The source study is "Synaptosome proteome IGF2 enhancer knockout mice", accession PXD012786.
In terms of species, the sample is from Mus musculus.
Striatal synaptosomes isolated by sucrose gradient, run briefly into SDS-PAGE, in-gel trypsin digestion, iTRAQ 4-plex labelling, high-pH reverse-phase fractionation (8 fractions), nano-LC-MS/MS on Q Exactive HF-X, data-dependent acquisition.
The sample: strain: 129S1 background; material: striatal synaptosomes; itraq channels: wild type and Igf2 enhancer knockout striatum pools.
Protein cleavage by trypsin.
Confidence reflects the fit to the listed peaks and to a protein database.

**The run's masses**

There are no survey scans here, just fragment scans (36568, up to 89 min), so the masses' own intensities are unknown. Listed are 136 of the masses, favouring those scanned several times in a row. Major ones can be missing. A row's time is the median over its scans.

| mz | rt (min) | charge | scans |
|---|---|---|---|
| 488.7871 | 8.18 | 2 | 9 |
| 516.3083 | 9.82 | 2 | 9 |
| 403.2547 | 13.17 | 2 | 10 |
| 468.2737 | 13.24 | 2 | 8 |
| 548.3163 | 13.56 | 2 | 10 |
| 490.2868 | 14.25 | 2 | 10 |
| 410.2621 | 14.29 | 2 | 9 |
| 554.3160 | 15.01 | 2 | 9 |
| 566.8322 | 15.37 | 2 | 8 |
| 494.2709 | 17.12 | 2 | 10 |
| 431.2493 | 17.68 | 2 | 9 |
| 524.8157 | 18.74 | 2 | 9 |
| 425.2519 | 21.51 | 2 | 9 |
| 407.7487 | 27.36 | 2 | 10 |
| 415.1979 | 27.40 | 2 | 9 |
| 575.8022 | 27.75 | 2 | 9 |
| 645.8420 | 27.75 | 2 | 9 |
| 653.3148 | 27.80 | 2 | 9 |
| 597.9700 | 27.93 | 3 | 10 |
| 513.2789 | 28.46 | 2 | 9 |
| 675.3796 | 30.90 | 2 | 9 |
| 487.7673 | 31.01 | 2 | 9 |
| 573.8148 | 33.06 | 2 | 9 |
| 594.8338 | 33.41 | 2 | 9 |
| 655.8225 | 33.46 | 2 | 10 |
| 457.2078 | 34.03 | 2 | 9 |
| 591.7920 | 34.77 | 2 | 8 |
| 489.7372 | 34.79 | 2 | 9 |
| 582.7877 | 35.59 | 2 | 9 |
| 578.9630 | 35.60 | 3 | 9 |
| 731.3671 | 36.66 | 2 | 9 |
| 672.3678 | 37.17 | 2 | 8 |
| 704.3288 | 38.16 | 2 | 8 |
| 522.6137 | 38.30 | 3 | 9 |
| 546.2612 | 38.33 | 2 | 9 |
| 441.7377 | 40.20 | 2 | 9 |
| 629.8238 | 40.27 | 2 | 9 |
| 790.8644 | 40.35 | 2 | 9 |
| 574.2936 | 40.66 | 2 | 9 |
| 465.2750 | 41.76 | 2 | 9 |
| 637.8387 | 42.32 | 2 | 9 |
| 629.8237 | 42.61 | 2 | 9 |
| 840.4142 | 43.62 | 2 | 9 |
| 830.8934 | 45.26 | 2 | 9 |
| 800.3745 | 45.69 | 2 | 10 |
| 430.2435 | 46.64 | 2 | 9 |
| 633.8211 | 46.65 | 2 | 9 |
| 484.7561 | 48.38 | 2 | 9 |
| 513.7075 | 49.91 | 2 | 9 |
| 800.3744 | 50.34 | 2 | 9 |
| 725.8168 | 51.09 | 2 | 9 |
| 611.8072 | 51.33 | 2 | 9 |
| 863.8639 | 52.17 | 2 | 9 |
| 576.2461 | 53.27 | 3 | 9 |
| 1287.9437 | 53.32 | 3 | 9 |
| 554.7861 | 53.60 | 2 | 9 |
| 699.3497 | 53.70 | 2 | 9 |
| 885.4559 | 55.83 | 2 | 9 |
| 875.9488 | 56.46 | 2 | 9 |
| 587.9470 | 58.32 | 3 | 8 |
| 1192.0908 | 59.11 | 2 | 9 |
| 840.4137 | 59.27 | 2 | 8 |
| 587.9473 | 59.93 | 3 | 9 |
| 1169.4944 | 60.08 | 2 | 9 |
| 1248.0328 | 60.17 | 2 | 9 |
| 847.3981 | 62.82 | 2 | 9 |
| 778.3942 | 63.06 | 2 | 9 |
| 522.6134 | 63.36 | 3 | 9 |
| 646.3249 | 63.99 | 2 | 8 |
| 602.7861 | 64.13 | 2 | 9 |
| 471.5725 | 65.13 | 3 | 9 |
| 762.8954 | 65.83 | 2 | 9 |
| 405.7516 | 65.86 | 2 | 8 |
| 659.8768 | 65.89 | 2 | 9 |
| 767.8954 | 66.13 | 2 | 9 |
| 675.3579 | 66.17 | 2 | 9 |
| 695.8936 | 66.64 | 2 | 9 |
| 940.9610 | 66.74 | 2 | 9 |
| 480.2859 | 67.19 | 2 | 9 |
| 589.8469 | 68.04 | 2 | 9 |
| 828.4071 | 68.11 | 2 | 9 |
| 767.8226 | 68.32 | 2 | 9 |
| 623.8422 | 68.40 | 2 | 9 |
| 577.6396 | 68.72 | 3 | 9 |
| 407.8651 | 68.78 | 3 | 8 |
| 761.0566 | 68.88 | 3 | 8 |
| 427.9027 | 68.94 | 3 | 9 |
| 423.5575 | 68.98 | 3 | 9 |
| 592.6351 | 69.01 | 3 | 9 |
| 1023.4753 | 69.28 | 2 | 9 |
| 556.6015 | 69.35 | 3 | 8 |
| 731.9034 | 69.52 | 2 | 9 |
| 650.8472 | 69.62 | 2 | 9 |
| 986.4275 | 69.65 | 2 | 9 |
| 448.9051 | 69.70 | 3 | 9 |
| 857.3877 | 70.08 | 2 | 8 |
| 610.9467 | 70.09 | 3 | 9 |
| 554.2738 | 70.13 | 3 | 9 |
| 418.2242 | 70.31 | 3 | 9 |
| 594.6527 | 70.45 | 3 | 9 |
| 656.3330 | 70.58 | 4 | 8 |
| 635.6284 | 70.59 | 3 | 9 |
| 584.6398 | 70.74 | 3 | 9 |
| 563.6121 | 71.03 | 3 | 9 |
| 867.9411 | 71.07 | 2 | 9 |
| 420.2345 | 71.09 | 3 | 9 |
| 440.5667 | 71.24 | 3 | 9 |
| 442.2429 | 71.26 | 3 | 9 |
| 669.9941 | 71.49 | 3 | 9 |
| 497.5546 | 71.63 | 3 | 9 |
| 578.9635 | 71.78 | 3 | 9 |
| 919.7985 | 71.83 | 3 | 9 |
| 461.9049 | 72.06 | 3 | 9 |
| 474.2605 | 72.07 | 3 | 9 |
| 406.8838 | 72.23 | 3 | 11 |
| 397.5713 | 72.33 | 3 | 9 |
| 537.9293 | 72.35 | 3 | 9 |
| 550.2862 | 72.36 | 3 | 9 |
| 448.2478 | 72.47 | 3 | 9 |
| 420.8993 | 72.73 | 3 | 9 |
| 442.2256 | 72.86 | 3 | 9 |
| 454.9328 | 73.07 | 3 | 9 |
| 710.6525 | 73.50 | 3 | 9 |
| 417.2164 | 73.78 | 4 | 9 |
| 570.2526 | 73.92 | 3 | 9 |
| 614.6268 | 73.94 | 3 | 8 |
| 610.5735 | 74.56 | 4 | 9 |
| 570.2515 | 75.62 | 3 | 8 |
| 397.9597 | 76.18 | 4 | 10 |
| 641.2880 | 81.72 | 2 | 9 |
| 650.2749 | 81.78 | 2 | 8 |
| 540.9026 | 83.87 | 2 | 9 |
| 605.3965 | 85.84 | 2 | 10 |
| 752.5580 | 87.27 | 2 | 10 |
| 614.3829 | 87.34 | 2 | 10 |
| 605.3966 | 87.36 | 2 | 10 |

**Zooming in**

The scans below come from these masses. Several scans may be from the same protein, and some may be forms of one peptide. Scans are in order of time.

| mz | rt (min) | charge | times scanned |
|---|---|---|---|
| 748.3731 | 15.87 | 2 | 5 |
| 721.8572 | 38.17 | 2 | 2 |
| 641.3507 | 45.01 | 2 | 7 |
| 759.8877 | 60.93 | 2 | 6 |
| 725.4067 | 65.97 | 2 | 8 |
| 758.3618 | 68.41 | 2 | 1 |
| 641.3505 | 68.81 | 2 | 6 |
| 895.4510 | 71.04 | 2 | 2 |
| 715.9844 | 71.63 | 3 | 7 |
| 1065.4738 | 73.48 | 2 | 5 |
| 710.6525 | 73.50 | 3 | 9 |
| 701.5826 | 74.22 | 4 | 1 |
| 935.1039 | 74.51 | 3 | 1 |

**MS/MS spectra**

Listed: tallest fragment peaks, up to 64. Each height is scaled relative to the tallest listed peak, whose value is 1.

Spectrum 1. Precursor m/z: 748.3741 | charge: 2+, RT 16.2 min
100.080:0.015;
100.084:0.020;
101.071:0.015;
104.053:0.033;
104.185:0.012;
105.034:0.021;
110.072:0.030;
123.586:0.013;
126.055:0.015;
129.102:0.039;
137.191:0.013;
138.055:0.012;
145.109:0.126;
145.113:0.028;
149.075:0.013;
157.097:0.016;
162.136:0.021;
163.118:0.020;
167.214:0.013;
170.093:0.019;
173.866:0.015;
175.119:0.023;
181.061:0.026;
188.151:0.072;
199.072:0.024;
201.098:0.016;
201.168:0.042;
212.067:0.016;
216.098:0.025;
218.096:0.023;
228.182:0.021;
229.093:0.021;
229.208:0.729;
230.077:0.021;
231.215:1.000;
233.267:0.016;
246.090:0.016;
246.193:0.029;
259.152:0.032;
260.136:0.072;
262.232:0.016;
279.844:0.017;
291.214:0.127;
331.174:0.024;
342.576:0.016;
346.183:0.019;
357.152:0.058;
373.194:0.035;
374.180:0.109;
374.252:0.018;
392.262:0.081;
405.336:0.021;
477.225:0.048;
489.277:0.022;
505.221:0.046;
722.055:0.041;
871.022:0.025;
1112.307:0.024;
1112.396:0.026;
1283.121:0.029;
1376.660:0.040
Interpretation: [iTRAQ4plex]-N[Deamidated]NMQSGVNNTK[iTRAQ4plex], probability 0.60; else [iTRAQ4plex]-NN[Deamidated]MQSGVNNTK[iTRAQ4plex], probability 0.35
Fragment annotation (first sequence):
m/z 101.071: imm(Q)
m/z 104.053: imm(M)
m/z 145.109: intact tag
m/z 260.136: b1
m/z 291.214: y1
m/z 346.183: a2
m/z 357.152: b2-17
m/z 374.180: b2
m/z 374.252: y2-18
m/z 392.262: y2
m/z 477.225: a3
m/z 489.277: y3-17
m/z 505.221: b3

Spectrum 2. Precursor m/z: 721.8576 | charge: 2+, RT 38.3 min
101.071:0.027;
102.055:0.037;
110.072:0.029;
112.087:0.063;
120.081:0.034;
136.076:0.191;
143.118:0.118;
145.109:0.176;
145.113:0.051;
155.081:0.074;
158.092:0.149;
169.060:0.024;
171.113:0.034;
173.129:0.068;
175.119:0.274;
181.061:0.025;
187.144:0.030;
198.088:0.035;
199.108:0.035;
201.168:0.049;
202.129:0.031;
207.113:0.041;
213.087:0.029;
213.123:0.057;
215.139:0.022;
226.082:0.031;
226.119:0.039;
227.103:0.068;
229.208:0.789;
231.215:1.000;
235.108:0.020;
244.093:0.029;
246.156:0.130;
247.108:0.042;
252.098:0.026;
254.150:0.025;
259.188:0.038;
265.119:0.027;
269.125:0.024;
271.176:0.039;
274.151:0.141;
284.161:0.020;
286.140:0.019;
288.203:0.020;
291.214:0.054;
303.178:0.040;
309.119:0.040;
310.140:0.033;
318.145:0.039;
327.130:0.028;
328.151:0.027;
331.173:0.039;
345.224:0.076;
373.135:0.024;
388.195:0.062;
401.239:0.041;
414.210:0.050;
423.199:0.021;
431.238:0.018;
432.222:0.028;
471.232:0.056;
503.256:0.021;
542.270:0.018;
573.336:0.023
Interpretation: [iTRAQ4plex]-ENM[Oxidation]AYTVEGIR, probability 0.99
Fragment annotation:
m/z 102.055: imm(E)
m/z 112.087: imm(R-17)
m/z 136.076: imm(Y)
m/z 145.109: intact tag
m/z 158.092: y1-17
m/z 175.119: y1
m/z 246.156: a1
m/z 271.176: y2-17
m/z 274.151: b1
m/z 286.140: int VEG
m/z 288.203: y2
m/z 345.224: y3
m/z 388.195: b2
m/z 471.232: b3-64
m/z 542.270: b4-64
m/z 573.336: y5

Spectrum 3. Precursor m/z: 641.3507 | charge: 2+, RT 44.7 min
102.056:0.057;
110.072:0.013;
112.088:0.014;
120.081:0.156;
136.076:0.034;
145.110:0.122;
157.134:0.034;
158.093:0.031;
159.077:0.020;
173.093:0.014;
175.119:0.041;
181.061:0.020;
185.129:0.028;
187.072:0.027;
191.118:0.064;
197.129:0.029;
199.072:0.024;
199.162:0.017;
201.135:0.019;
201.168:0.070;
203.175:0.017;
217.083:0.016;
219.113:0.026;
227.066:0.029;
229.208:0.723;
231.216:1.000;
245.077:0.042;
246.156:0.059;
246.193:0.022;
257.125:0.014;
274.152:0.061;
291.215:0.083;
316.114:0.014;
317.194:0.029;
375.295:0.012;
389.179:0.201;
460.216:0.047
Interpretation: [iTRAQ4plex]-EDAIAFAEK[iTRAQ4plex], probability 0.95
Fragment annotation:
m/z 102.056: imm(E)
m/z 120.081: imm(F)
m/z 145.110: intact tag
m/z 246.156: a1
m/z 274.152: b1
m/z 291.215: y1
m/z 389.179: b2
m/z 460.216: b3

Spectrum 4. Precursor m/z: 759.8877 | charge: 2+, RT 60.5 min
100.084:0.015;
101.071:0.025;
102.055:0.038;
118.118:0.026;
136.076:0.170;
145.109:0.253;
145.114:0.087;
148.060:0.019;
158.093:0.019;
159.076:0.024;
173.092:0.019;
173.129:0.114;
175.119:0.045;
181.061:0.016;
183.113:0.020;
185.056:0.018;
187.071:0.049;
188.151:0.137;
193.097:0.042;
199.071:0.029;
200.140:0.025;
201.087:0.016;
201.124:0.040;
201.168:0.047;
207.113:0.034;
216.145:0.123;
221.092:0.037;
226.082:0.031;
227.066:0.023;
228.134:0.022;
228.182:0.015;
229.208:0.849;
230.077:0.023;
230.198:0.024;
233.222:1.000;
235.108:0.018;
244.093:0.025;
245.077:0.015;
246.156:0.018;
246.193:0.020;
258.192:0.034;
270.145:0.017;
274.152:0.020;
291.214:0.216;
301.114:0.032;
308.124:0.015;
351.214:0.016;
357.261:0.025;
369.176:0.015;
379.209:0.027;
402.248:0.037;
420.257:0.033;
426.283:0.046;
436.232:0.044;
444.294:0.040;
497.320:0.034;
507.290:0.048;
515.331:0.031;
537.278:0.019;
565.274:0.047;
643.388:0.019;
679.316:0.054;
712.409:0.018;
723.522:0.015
Interpretation: [iTRAQ4plex]-AYGENIGYSEK[iTRAQ4plex], probability 0.99
Fragment annotation:
m/z 102.055: imm(E)
m/z 136.076: imm(Y)
m/z 145.109: intact tag
m/z 188.151: a1
m/z 216.145: b1
m/z 291.214: y1
m/z 301.114: int GEN
m/z 308.124: int GYS
m/z 351.214: a2
m/z 379.209: b2
m/z 402.248: y2-18
m/z 420.257: y2
m/z 436.232: b3
m/z 507.290: y3
m/z 537.278: a4
m/z 565.274: b4
m/z 679.316: b5

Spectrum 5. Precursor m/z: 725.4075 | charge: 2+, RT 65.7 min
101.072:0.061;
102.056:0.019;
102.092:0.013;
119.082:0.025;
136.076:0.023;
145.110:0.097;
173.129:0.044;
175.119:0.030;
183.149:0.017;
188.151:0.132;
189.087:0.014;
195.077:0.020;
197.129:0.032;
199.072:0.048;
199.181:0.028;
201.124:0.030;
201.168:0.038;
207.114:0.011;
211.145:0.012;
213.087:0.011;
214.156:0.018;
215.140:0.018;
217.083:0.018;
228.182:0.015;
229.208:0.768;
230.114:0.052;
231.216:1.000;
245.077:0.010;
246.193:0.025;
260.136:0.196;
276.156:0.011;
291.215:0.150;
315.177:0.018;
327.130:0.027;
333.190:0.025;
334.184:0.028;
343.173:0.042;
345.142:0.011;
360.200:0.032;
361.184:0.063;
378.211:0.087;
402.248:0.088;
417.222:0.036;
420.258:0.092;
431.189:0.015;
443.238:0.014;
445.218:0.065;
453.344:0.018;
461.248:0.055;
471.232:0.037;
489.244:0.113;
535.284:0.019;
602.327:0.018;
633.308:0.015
Interpretation: [iTRAQ4plex]-DTQLITVDEK[iTRAQ4plex], probability 0.99
Fragment annotation:
m/z 101.072: imm(Q)
m/z 102.056: imm(E)
m/z 145.110: intact tag
m/z 260.136: b1
m/z 291.215: y1
m/z 333.190: a2
m/z 343.173: b2-18
m/z 361.184: b2
m/z 402.248: y2-18
m/z 420.258: y2
m/z 461.248: a3
m/z 471.232: b3-18
m/z 489.244: b3
m/z 535.284: y3
m/z 602.327: b4

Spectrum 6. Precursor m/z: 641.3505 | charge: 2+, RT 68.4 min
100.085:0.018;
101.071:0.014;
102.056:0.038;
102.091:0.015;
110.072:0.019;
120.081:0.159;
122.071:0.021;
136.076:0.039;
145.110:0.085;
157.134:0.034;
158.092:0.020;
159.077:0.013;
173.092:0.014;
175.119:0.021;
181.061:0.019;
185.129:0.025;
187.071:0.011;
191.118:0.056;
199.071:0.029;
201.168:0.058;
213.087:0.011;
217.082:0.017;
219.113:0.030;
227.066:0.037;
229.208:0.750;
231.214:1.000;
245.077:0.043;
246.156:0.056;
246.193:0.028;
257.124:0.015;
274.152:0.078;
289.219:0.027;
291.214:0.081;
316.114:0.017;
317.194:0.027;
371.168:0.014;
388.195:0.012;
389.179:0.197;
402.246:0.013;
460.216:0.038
Same precursor as scan 3, but 24 min later. The peaks in common include that scan's b1, b2, b3 and y1.
Interpretation: [iTRAQ4plex]-EDAIAFAEK[iTRAQ4plex], probability 0.95
Fragment annotation:
m/z 102.056: imm(E)
m/z 120.081: imm(F)
m/z 145.110: intact tag
m/z 246.156: a1
m/z 274.152: b1
m/z 291.214: y1
m/z 371.168: b2-18
m/z 389.179: b2
m/z 402.246: y2-18
m/z 460.216: b3

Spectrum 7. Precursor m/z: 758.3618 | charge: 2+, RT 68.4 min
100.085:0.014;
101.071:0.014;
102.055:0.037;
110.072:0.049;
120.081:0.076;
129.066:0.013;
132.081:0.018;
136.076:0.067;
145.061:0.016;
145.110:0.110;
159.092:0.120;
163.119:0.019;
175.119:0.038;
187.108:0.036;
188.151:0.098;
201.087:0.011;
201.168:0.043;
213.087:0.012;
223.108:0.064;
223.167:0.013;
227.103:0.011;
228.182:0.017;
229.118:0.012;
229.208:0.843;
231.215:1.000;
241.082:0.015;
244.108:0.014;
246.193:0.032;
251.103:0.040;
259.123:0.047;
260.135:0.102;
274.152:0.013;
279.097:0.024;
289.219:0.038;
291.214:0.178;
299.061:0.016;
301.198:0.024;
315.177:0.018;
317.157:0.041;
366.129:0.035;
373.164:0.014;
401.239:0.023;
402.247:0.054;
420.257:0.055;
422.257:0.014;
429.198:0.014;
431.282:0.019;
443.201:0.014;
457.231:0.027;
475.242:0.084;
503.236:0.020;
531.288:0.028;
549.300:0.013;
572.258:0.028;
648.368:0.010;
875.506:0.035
Interpretation: [iTRAQ4plex]-N[Deamidated]GWSYDVEEK[iTRAQ4plex], probability 0.99
Fragment annotation:
m/z 102.055: imm(E)
m/z 136.076: imm(Y)
m/z 145.110: intact tag
m/z 159.092: imm(W)
m/z 260.135: b1
m/z 291.214: y1
m/z 317.157: b2
m/z 366.129: int SYD
m/z 402.247: y2-18
m/z 420.257: y2
m/z 475.242: a3
m/z 503.236: b3
m/z 531.288: y3-18
m/z 549.300: y3
m/z 572.258: b4-18
m/z 648.368: y4

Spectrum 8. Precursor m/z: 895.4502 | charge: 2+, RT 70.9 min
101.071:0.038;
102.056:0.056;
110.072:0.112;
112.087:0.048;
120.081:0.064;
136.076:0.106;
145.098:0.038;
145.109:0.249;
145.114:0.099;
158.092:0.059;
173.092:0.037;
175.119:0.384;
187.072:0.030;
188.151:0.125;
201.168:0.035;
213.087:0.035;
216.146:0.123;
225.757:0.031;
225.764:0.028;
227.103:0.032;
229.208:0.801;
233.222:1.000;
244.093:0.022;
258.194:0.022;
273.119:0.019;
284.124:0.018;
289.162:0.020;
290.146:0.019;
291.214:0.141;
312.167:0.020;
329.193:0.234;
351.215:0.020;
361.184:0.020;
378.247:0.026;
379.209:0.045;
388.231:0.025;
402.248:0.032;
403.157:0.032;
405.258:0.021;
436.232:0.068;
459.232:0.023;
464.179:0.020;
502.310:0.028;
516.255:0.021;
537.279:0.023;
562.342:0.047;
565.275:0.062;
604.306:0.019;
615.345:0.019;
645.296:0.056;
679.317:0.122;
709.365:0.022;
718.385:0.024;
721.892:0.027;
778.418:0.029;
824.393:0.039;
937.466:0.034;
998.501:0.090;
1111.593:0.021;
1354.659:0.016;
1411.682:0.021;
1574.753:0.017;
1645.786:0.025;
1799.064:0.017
Relative to scan 4, this peptide measures about 271.12 Da heavier. Recurring here: that scan's b1, b2, b3, b4 and b5. Shifted by that mass: scan 4's y1 to 562.342 (y3 here), y3 to 778.418 (y5 here).
Interpretation: [iTRAQ4plex]-AYGENIGYSEK[iTRAQ4plex]DR, probability 0.99
Fragment annotation:
m/z 102.056: imm(E)
m/z 112.087: imm(R-17)
m/z 136.076: imm(Y)
m/z 145.109: intact tag
m/z 158.092: y1-17
m/z 175.119: y1
m/z 188.151: a1
m/z 216.146: b1
m/z 273.119: y2-17
m/z 290.146: y2
m/z 351.215: a2
m/z 379.209: b2
m/z 436.232: b3
m/z 464.179: int YGEN
m/z 537.279: a4
m/z 562.342: y3
m/z 565.275: b4
m/z 604.306: y9-18^2+
m/z 679.317: b5
m/z 778.418: y5
m/z 998.501: y7
m/z 1111.593: y8
m/z 1354.659: y10
m/z 1411.682: y11
m/z 1574.753: y12

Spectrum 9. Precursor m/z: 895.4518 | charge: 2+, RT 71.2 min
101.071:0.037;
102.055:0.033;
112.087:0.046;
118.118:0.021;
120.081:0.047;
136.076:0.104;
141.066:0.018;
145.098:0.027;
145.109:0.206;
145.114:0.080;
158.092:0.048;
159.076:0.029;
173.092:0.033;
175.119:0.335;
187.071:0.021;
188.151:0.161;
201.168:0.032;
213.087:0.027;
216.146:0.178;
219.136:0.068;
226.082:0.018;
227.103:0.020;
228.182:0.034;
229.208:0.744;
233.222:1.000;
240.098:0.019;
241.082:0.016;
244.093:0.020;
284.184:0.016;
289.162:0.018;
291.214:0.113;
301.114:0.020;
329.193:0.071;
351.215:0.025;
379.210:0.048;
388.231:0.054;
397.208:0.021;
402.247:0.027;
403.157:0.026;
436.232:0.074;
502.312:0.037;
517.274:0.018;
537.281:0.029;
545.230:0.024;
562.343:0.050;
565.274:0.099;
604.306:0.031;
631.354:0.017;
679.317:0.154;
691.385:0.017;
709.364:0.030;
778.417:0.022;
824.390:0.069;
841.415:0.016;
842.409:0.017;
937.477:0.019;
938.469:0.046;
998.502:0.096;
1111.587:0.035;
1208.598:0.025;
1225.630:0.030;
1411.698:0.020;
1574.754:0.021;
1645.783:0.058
Same precursor as scan 8 and at about the same time. The peaks in common include scan 8's b5, y1, y3, y5, y7, y8, y11 and y12.
Interpretation: [iTRAQ4plex]-AYGENIGYSEK[iTRAQ4plex]DR, probability 0.99
Fragment annotation:
m/z 102.055: imm(E)
m/z 112.087: imm(R-17)
m/z 136.076: imm(Y)
m/z 145.109: intact tag
m/z 158.092: y1-17
m/z 175.119: y1
m/z 188.151: a1
m/z 216.146: b1
m/z 301.114: int GEN
m/z 351.215: a2
m/z 379.210: b2
m/z 436.232: b3
m/z 517.274: int EK[iTRAQ4plex]D
m/z 537.281: a4
m/z 562.343: y3
m/z 565.274: b4
m/z 604.306: int SEK[iTRAQ4plex]D
m/z 679.317: b5
m/z 691.385: y4
m/z 778.417: y5
m/z 998.502: y7
m/z 1111.587: y8
m/z 1208.598: y9-17
m/z 1225.630: y9
m/z 1411.698: y11
m/z 1574.754: y12

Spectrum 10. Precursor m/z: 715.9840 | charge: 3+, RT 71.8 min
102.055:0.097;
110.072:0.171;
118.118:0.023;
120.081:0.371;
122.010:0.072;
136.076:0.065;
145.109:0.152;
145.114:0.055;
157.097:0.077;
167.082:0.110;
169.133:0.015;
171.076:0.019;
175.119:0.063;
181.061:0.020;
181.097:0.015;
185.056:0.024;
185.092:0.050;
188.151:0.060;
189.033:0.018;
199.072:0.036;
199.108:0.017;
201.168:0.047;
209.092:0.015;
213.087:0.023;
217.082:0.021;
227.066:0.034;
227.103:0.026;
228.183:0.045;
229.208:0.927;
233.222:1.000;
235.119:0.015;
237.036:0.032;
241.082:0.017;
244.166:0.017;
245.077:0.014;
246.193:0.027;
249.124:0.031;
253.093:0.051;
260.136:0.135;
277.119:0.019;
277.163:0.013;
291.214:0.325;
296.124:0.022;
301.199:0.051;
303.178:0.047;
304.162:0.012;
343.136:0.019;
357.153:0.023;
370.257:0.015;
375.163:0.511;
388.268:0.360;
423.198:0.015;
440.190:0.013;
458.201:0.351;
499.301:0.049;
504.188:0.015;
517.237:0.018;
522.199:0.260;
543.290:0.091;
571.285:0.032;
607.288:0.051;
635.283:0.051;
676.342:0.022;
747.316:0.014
Interpretation: [iTRAQ4plex]-DDM[Oxidation]IFEDC[Methylthio]GNVPSEPK[iTRAQ4plex], probability 0.90
Fragment annotation:
m/z 102.055: imm(E)
m/z 120.081: imm(F)
m/z 145.109: intact tag
m/z 260.136: b1
m/z 291.214: y1
m/z 357.153: b2-18
m/z 370.257: y2-18
m/z 375.163: b2
m/z 388.268: y2
m/z 458.201: b3-64
m/z 499.301: y3-18
m/z 504.188: b3-18
m/z 522.199: b3
m/z 571.285: b4-64
m/z 607.288: a4
m/z 635.283: b4

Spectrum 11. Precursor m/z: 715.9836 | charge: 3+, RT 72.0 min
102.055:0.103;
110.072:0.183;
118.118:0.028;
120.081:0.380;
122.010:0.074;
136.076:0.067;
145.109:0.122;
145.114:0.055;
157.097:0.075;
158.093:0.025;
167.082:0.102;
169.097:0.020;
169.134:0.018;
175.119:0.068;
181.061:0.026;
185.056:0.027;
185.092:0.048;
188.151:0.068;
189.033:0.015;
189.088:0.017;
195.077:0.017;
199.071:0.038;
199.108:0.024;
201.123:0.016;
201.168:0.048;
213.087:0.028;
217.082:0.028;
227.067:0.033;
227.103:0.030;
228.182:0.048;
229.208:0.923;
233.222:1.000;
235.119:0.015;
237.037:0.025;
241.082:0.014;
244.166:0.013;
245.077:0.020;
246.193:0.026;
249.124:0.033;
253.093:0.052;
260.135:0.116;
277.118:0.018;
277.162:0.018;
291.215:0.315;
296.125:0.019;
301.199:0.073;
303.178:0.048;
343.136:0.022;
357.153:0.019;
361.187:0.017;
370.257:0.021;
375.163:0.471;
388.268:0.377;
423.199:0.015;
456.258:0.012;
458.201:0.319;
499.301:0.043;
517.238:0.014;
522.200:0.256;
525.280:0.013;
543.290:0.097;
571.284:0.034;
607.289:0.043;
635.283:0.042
The same precursor as scan 10 and at about the same time. Shared peaks include scan 10's b1, b2, b3, b4, y1 and y2.
Interpretation: [iTRAQ4plex]-DDM[Oxidation]IFEDC[Methylthio]GNVPSEPK[iTRAQ4plex], probability 0.90
Fragment annotation:
m/z 102.055: imm(E)
m/z 120.081: imm(F)
m/z 145.109: intact tag
m/z 260.135: b1
m/z 291.215: y1
m/z 357.153: b2-18
m/z 370.257: y2-18
m/z 375.163: b2
m/z 388.268: y2
m/z 458.201: b3-64
m/z 499.301: y3-18
m/z 522.200: b3
m/z 571.284: b4-64
m/z 607.289: a4
m/z 635.283: b4

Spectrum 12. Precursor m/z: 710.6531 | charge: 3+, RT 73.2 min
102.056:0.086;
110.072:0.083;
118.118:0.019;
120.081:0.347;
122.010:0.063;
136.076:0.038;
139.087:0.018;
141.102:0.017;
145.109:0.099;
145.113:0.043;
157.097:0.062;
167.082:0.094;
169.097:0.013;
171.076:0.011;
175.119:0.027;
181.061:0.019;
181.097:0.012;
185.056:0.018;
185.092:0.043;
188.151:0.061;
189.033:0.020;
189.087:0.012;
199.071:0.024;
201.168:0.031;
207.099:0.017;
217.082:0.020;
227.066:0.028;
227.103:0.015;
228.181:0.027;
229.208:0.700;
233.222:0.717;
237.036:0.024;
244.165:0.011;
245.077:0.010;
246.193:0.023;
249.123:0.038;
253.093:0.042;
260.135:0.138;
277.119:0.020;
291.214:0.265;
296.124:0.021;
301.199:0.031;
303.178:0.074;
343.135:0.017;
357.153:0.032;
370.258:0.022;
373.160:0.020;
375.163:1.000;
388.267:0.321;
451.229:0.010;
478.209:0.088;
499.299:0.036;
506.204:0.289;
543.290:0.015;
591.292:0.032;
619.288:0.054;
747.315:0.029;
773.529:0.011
Compared with scan 11, the neutral mass is about 15.99 Da lighter. The peaks in common include scan 11's b1, b2, y1 and y2. Moved by the same mass: that scan's b3 to 506.204, b4 to 619.288.
Interpretation: [iTRAQ4plex]-DDMIFEDC[Methylthio]GNVPSEPK[iTRAQ4plex], probability 0.90
Fragment annotation:
m/z 102.056: imm(E)
m/z 120.081: imm(F)
m/z 145.109: intact tag
m/z 157.097: int PS-28
m/z 167.082: int PS-18
m/z 185.092: int PS
m/z 189.087: int SE-28
m/z 199.071: int SE-18
m/z 217.082: int SE
m/z 227.066: int ED-18
m/z 227.103: int EP
m/z 245.077: int ED
m/z 249.123: int FE-28
m/z 260.135: b1
m/z 277.119: int FE
m/z 291.214: y1
m/z 357.153: b2-18
m/z 370.258: y2-18
m/z 375.163: b2
m/z 388.267: y2
m/z 478.209: a3
m/z 499.299: y3-18
m/z 506.204: b3
m/z 591.292: a4
m/z 619.288: b4

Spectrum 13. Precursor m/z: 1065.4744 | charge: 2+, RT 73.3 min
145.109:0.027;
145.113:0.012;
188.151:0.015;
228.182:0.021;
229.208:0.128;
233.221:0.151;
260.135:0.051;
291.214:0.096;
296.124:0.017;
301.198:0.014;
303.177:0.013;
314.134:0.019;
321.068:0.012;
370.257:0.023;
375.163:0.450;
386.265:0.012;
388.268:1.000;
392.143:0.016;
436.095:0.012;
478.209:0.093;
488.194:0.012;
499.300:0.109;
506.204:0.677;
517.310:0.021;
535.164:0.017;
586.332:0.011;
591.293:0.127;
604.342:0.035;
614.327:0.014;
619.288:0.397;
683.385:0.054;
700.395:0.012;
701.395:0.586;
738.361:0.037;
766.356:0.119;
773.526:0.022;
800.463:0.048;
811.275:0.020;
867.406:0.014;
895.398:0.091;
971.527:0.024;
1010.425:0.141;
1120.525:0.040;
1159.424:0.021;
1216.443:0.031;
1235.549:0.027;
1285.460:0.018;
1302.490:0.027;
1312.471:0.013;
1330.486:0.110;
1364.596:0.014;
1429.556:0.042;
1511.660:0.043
The same neutral mass as scan 12, in a different charge state and at about the same time. Recurring here: scan 12's b1, b2, b3, b4, y1 and y2.
Interpretation: [iTRAQ4plex]-DDMIFEDC[Methylthio]GNVPSEPK[iTRAQ4plex], probability 0.99
Fragment annotation:
m/z 145.109: intact tag
m/z 260.135: b1
m/z 291.214: y1
m/z 296.124: int PSE-18
m/z 314.134: int PSE
m/z 321.068: int C[Methylthio]GN
m/z 370.257: y2-18
m/z 375.163: b2
m/z 388.268: y2
m/z 392.143: int FED
m/z 436.095: int DC[Methylthio]GN
m/z 478.209: a3
m/z 488.194: b3-18
m/z 499.300: y3-18
m/z 506.204: b3
m/z 517.310: y3
m/z 586.332: y4-18
m/z 591.293: a4
m/z 604.342: y4
m/z 619.288: b4
m/z 683.385: y5-18
m/z 701.395: y5
m/z 738.361: a5
m/z 766.356: b5
m/z 800.463: y6
m/z 867.406: a6
m/z 895.398: b6
m/z 971.527: y8
m/z 1010.425: b7
m/z 1120.525: y9
m/z 1159.424: b8
m/z 1216.443: b9
m/z 1235.549: y10
m/z 1302.490: a10
m/z 1312.471: b10-18
m/z 1330.486: b10
m/z 1364.596: y11
m/z 1429.556: b11
m/z 1511.660: y12

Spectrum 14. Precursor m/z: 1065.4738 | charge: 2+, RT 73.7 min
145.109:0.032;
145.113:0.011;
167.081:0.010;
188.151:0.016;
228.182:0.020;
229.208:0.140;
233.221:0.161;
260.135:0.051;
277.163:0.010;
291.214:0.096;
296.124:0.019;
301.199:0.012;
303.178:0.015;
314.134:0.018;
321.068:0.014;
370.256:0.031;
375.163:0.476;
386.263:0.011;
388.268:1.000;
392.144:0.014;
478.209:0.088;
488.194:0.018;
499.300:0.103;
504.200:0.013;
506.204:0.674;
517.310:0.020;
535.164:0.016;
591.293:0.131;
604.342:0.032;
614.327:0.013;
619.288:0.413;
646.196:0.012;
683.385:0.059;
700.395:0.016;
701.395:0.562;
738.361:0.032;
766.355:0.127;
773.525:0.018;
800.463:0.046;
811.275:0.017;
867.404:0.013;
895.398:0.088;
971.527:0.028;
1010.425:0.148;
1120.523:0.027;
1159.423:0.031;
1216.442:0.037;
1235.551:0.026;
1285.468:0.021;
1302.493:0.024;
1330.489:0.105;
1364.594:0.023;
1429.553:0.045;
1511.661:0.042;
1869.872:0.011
Same precursor as scan 13 and at about the same time. The peaks in common include scan 13's y4, y5, y6, y8, y9, y10, y11 and y12.
Interpretation: [iTRAQ4plex]-DDMIFEDC[Methylthio]GNVPSEPK[iTRAQ4plex], probability 0.99
Fragment annotation:
m/z 145.109: intact tag
m/z 260.135: b1
m/z 291.214: y1
m/z 296.124: int PSE-18
m/z 314.134: int PSE
m/z 321.068: int C[Methylthio]GN
m/z 370.256: y2-18
m/z 375.163: b2
m/z 388.268: y2
m/z 392.144: int FED
m/z 478.209: a3
m/z 488.194: b3-18
m/z 499.300: y3-18
m/z 506.204: b3
m/z 517.310: y3
m/z 591.293: a4
m/z 604.342: y4
m/z 619.288: b4
m/z 683.385: y5-18
m/z 701.395: y5
m/z 738.361: a5
m/z 766.355: b5
m/z 800.463: y6
m/z 867.404: a6
m/z 895.398: b6
m/z 971.527: y8
m/z 1010.425: b7
m/z 1120.523: y9
m/z 1159.423: b8
m/z 1216.442: b9
m/z 1235.551: y10
m/z 1302.493: a10
m/z 1330.489: b10
m/z 1364.594: y11
m/z 1429.553: b11
m/z 1511.661: y12

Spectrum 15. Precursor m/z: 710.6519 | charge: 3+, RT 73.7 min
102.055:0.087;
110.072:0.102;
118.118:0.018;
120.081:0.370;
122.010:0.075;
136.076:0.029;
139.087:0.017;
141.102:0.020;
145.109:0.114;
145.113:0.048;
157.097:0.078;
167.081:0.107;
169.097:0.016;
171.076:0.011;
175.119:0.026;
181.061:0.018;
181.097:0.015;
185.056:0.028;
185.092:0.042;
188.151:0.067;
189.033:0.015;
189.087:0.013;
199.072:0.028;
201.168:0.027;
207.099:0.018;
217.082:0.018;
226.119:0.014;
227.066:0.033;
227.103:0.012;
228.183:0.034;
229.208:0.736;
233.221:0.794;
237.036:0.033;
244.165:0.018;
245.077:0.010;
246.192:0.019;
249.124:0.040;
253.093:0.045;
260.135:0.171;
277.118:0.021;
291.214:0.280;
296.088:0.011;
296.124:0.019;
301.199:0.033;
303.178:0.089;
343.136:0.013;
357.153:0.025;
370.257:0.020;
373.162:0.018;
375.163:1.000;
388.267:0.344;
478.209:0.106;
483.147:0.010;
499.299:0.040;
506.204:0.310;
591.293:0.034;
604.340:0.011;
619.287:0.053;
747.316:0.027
The same neutral mass as scan 13, in a different charge state and at about the same time. Shared peaks include that scan's b1, b2, b3, b4, y1, y2 and y4.
Interpretation: [iTRAQ4plex]-DDMIFEDC[Methylthio]GNVPSEPK[iTRAQ4plex], probability 0.75
Fragment annotation:
m/z 102.055: imm(E)
m/z 120.081: imm(F)
m/z 145.109: intact tag
m/z 157.097: int PS-28
m/z 167.081: int PS-18
m/z 185.092: int PS
m/z 189.087: int SE-28
m/z 199.072: int SE-18
m/z 217.082: int SE
m/z 227.066: int ED-18
m/z 227.103: int EP
m/z 245.077: int ED
m/z 249.124: int FE-28
m/z 260.135: b1
m/z 277.118: int FE
m/z 291.214: y1
m/z 357.153: b2-18
m/z 370.257: y2-18
m/z 375.163: b2
m/z 388.267: y2
m/z 478.209: a3
m/z 499.299: y3-18
m/z 506.204: b3
m/z 591.293: a4
m/z 604.340: y4
m/z 619.287: b4

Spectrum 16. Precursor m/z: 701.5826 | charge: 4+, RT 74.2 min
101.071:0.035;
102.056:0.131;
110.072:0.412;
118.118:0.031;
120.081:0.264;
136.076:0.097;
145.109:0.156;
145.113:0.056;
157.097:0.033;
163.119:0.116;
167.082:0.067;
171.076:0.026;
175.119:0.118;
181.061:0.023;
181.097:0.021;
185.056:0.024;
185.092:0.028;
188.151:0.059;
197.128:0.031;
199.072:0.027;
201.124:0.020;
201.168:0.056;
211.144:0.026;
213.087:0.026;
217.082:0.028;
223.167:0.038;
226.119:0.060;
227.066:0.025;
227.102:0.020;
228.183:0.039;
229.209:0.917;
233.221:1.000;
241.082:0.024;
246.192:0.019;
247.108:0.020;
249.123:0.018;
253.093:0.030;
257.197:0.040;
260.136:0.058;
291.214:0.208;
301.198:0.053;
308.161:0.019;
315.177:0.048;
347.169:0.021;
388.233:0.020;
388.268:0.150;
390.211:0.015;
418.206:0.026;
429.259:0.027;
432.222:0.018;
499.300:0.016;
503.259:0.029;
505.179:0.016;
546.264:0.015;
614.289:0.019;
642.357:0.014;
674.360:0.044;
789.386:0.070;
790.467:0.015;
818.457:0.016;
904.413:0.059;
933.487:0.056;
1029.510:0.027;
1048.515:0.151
Against scan 12, the neutral mass is about 673.36 Da heavier. Recurring here: scan 12's b1, y1 and y2. Shifted by that mass: scan 12's b2 to 1048.515 (b7 here).
Interpretation: [iTRAQ4plex]-DSAQK[iTRAQ4plex]DDMIFEDC[Methylthio]GNVPSEPK[iTRAQ4plex], probability 0.90
Fragment annotation:
m/z 101.071: imm(Q)
m/z 102.056: imm(E)
m/z 120.081: imm(F)
m/z 145.109: intact tag
m/z 260.136: b1
m/z 291.214: y1
m/z 347.169: b2
m/z 388.268: y2
m/z 390.211: a3
m/z 418.206: b3
m/z 499.300: y3-18
m/z 546.264: b4
m/z 790.467: a5
m/z 818.457: b5
m/z 933.487: b6
m/z 1048.515: b7

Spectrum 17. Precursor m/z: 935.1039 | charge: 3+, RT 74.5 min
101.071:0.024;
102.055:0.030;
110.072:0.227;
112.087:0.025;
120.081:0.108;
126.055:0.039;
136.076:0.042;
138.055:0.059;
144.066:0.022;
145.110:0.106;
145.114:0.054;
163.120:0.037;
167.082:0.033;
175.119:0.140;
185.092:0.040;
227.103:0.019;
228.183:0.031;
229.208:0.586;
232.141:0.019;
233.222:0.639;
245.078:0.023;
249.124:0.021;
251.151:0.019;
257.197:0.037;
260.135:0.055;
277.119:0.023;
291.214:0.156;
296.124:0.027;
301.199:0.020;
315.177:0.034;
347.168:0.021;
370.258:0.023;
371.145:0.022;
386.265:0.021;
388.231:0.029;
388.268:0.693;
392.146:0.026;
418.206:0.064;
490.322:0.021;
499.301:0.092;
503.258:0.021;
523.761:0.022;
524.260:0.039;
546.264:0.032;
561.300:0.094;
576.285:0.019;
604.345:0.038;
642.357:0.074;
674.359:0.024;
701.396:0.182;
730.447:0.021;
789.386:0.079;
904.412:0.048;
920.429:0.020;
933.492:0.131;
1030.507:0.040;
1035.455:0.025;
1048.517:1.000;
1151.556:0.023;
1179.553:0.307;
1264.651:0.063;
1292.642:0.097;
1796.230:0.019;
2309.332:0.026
The same neutral mass as scan 16, in a different charge state and at about the same time. The peaks in common include that scan's b1, b2, b3, b4, b6, b7, y1 and y2.
Interpretation: [iTRAQ4plex]-DSAQK[iTRAQ4plex]DDMIFEDC[Methylthio]GNVPSEPK[iTRAQ4plex], probability 0.99
Fragment annotation:
m/z 101.071: imm(Q)
m/z 102.055: imm(E)
m/z 120.081: imm(F)
m/z 145.110: intact tag
m/z 167.082: int PS-18
m/z 185.092: int PS
m/z 227.103: int EP
m/z 232.141: a1
m/z 245.078: int ED
m/z 249.124: int FE-28
m/z 260.135: b1
m/z 277.119: int FE
m/z 291.214: y1
m/z 347.168: b2
m/z 370.258: y2-18
m/z 388.231: int K[iTRAQ4plex]D
m/z 388.268: y2
m/z 392.146: int FED
m/z 418.206: b3
m/z 499.301: y3-18
m/z 503.258: int K[iTRAQ4plex]DD
m/z 546.264: b4
m/z 604.345: y4
m/z 701.396: y5
m/z 933.492: b6
m/z 1030.507: b7-18
m/z 1048.517: b7
m/z 1151.556: a8
m/z 1179.553: b8
m/z 1264.651: a9
m/z 1292.642: b9

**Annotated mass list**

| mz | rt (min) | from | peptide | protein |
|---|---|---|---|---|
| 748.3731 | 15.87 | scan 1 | [iTRAQ4plex]-N[Deamidated]NMQSGVNNTK[iTRAQ4plex] (site uncertain) | Ndufs4 |
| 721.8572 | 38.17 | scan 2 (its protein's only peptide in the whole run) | [iTRAQ4plex]-ENM[Oxidation]AYTVEGIR | Uqcrc2 (rests on one peptide) |
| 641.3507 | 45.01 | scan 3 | [iTRAQ4plex]-EDAIAFAEK[iTRAQ4plex] | Ndufs4 |
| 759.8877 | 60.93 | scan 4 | [iTRAQ4plex]-AYGENIGYSEK[iTRAQ4plex] | Atp1b1 |
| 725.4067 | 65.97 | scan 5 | [iTRAQ4plex]-DTQLITVDEK[iTRAQ4plex] | Ndufs4 |
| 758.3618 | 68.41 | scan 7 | [iTRAQ4plex]-N[Deamidated]GWSYDVEEK[iTRAQ4plex] | Ndufs4 |
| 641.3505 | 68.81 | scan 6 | [iTRAQ4plex]-EDAIAFAEK[iTRAQ4plex] | Ndufs4 |
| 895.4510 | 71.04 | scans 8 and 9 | [iTRAQ4plex]-AYGENIGYSEK[iTRAQ4plex]DR | Atp1b1 |
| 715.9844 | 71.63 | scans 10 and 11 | [iTRAQ4plex]-DDM[Oxidation]IFEDC[Methylthio]GNVPSEPK[iTRAQ4plex] | Atp1b1 |
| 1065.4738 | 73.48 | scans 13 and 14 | [iTRAQ4plex]-DDMIFEDC[Methylthio]GNVPSEPK[iTRAQ4plex] | Atp1b1 |
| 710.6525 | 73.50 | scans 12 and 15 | [iTRAQ4plex]-DDMIFEDC[Methylthio]GNVPSEPK[iTRAQ4plex] | Atp1b1 |
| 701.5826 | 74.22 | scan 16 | [iTRAQ4plex]-DSAQK[iTRAQ4plex]DDMIFEDC[Methylthio]GNVPSEPK[iTRAQ4plex] | Atp1b1 |
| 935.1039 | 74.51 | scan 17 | [iTRAQ4plex]-DSAQK[iTRAQ4plex]DDMIFEDC[Methylthio]GNVPSEPK[iTRAQ4plex] | Atp1b1 |

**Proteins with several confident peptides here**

- Scans 1, 3, 5, 6 and 7: 4 peptides of NADH dehydrogenase [ubiquinone] iron-sulfur protein 4, mitochondrial (Ndufs4, Q9CXZ1). These scans cover residues 49-58, 85-95 and 132-150 of its 175 residues.
- Scans 4, 8, 9, 10, 11, 12, 13, 14, 16 and 17: 4 peptides of Sodium/potassium-transporting ATPase subunit beta-1 (Atp1b1, P14094). These scans cover residues 114-134 and 279-291 of its 304 residues. Scan 15 may belong here too.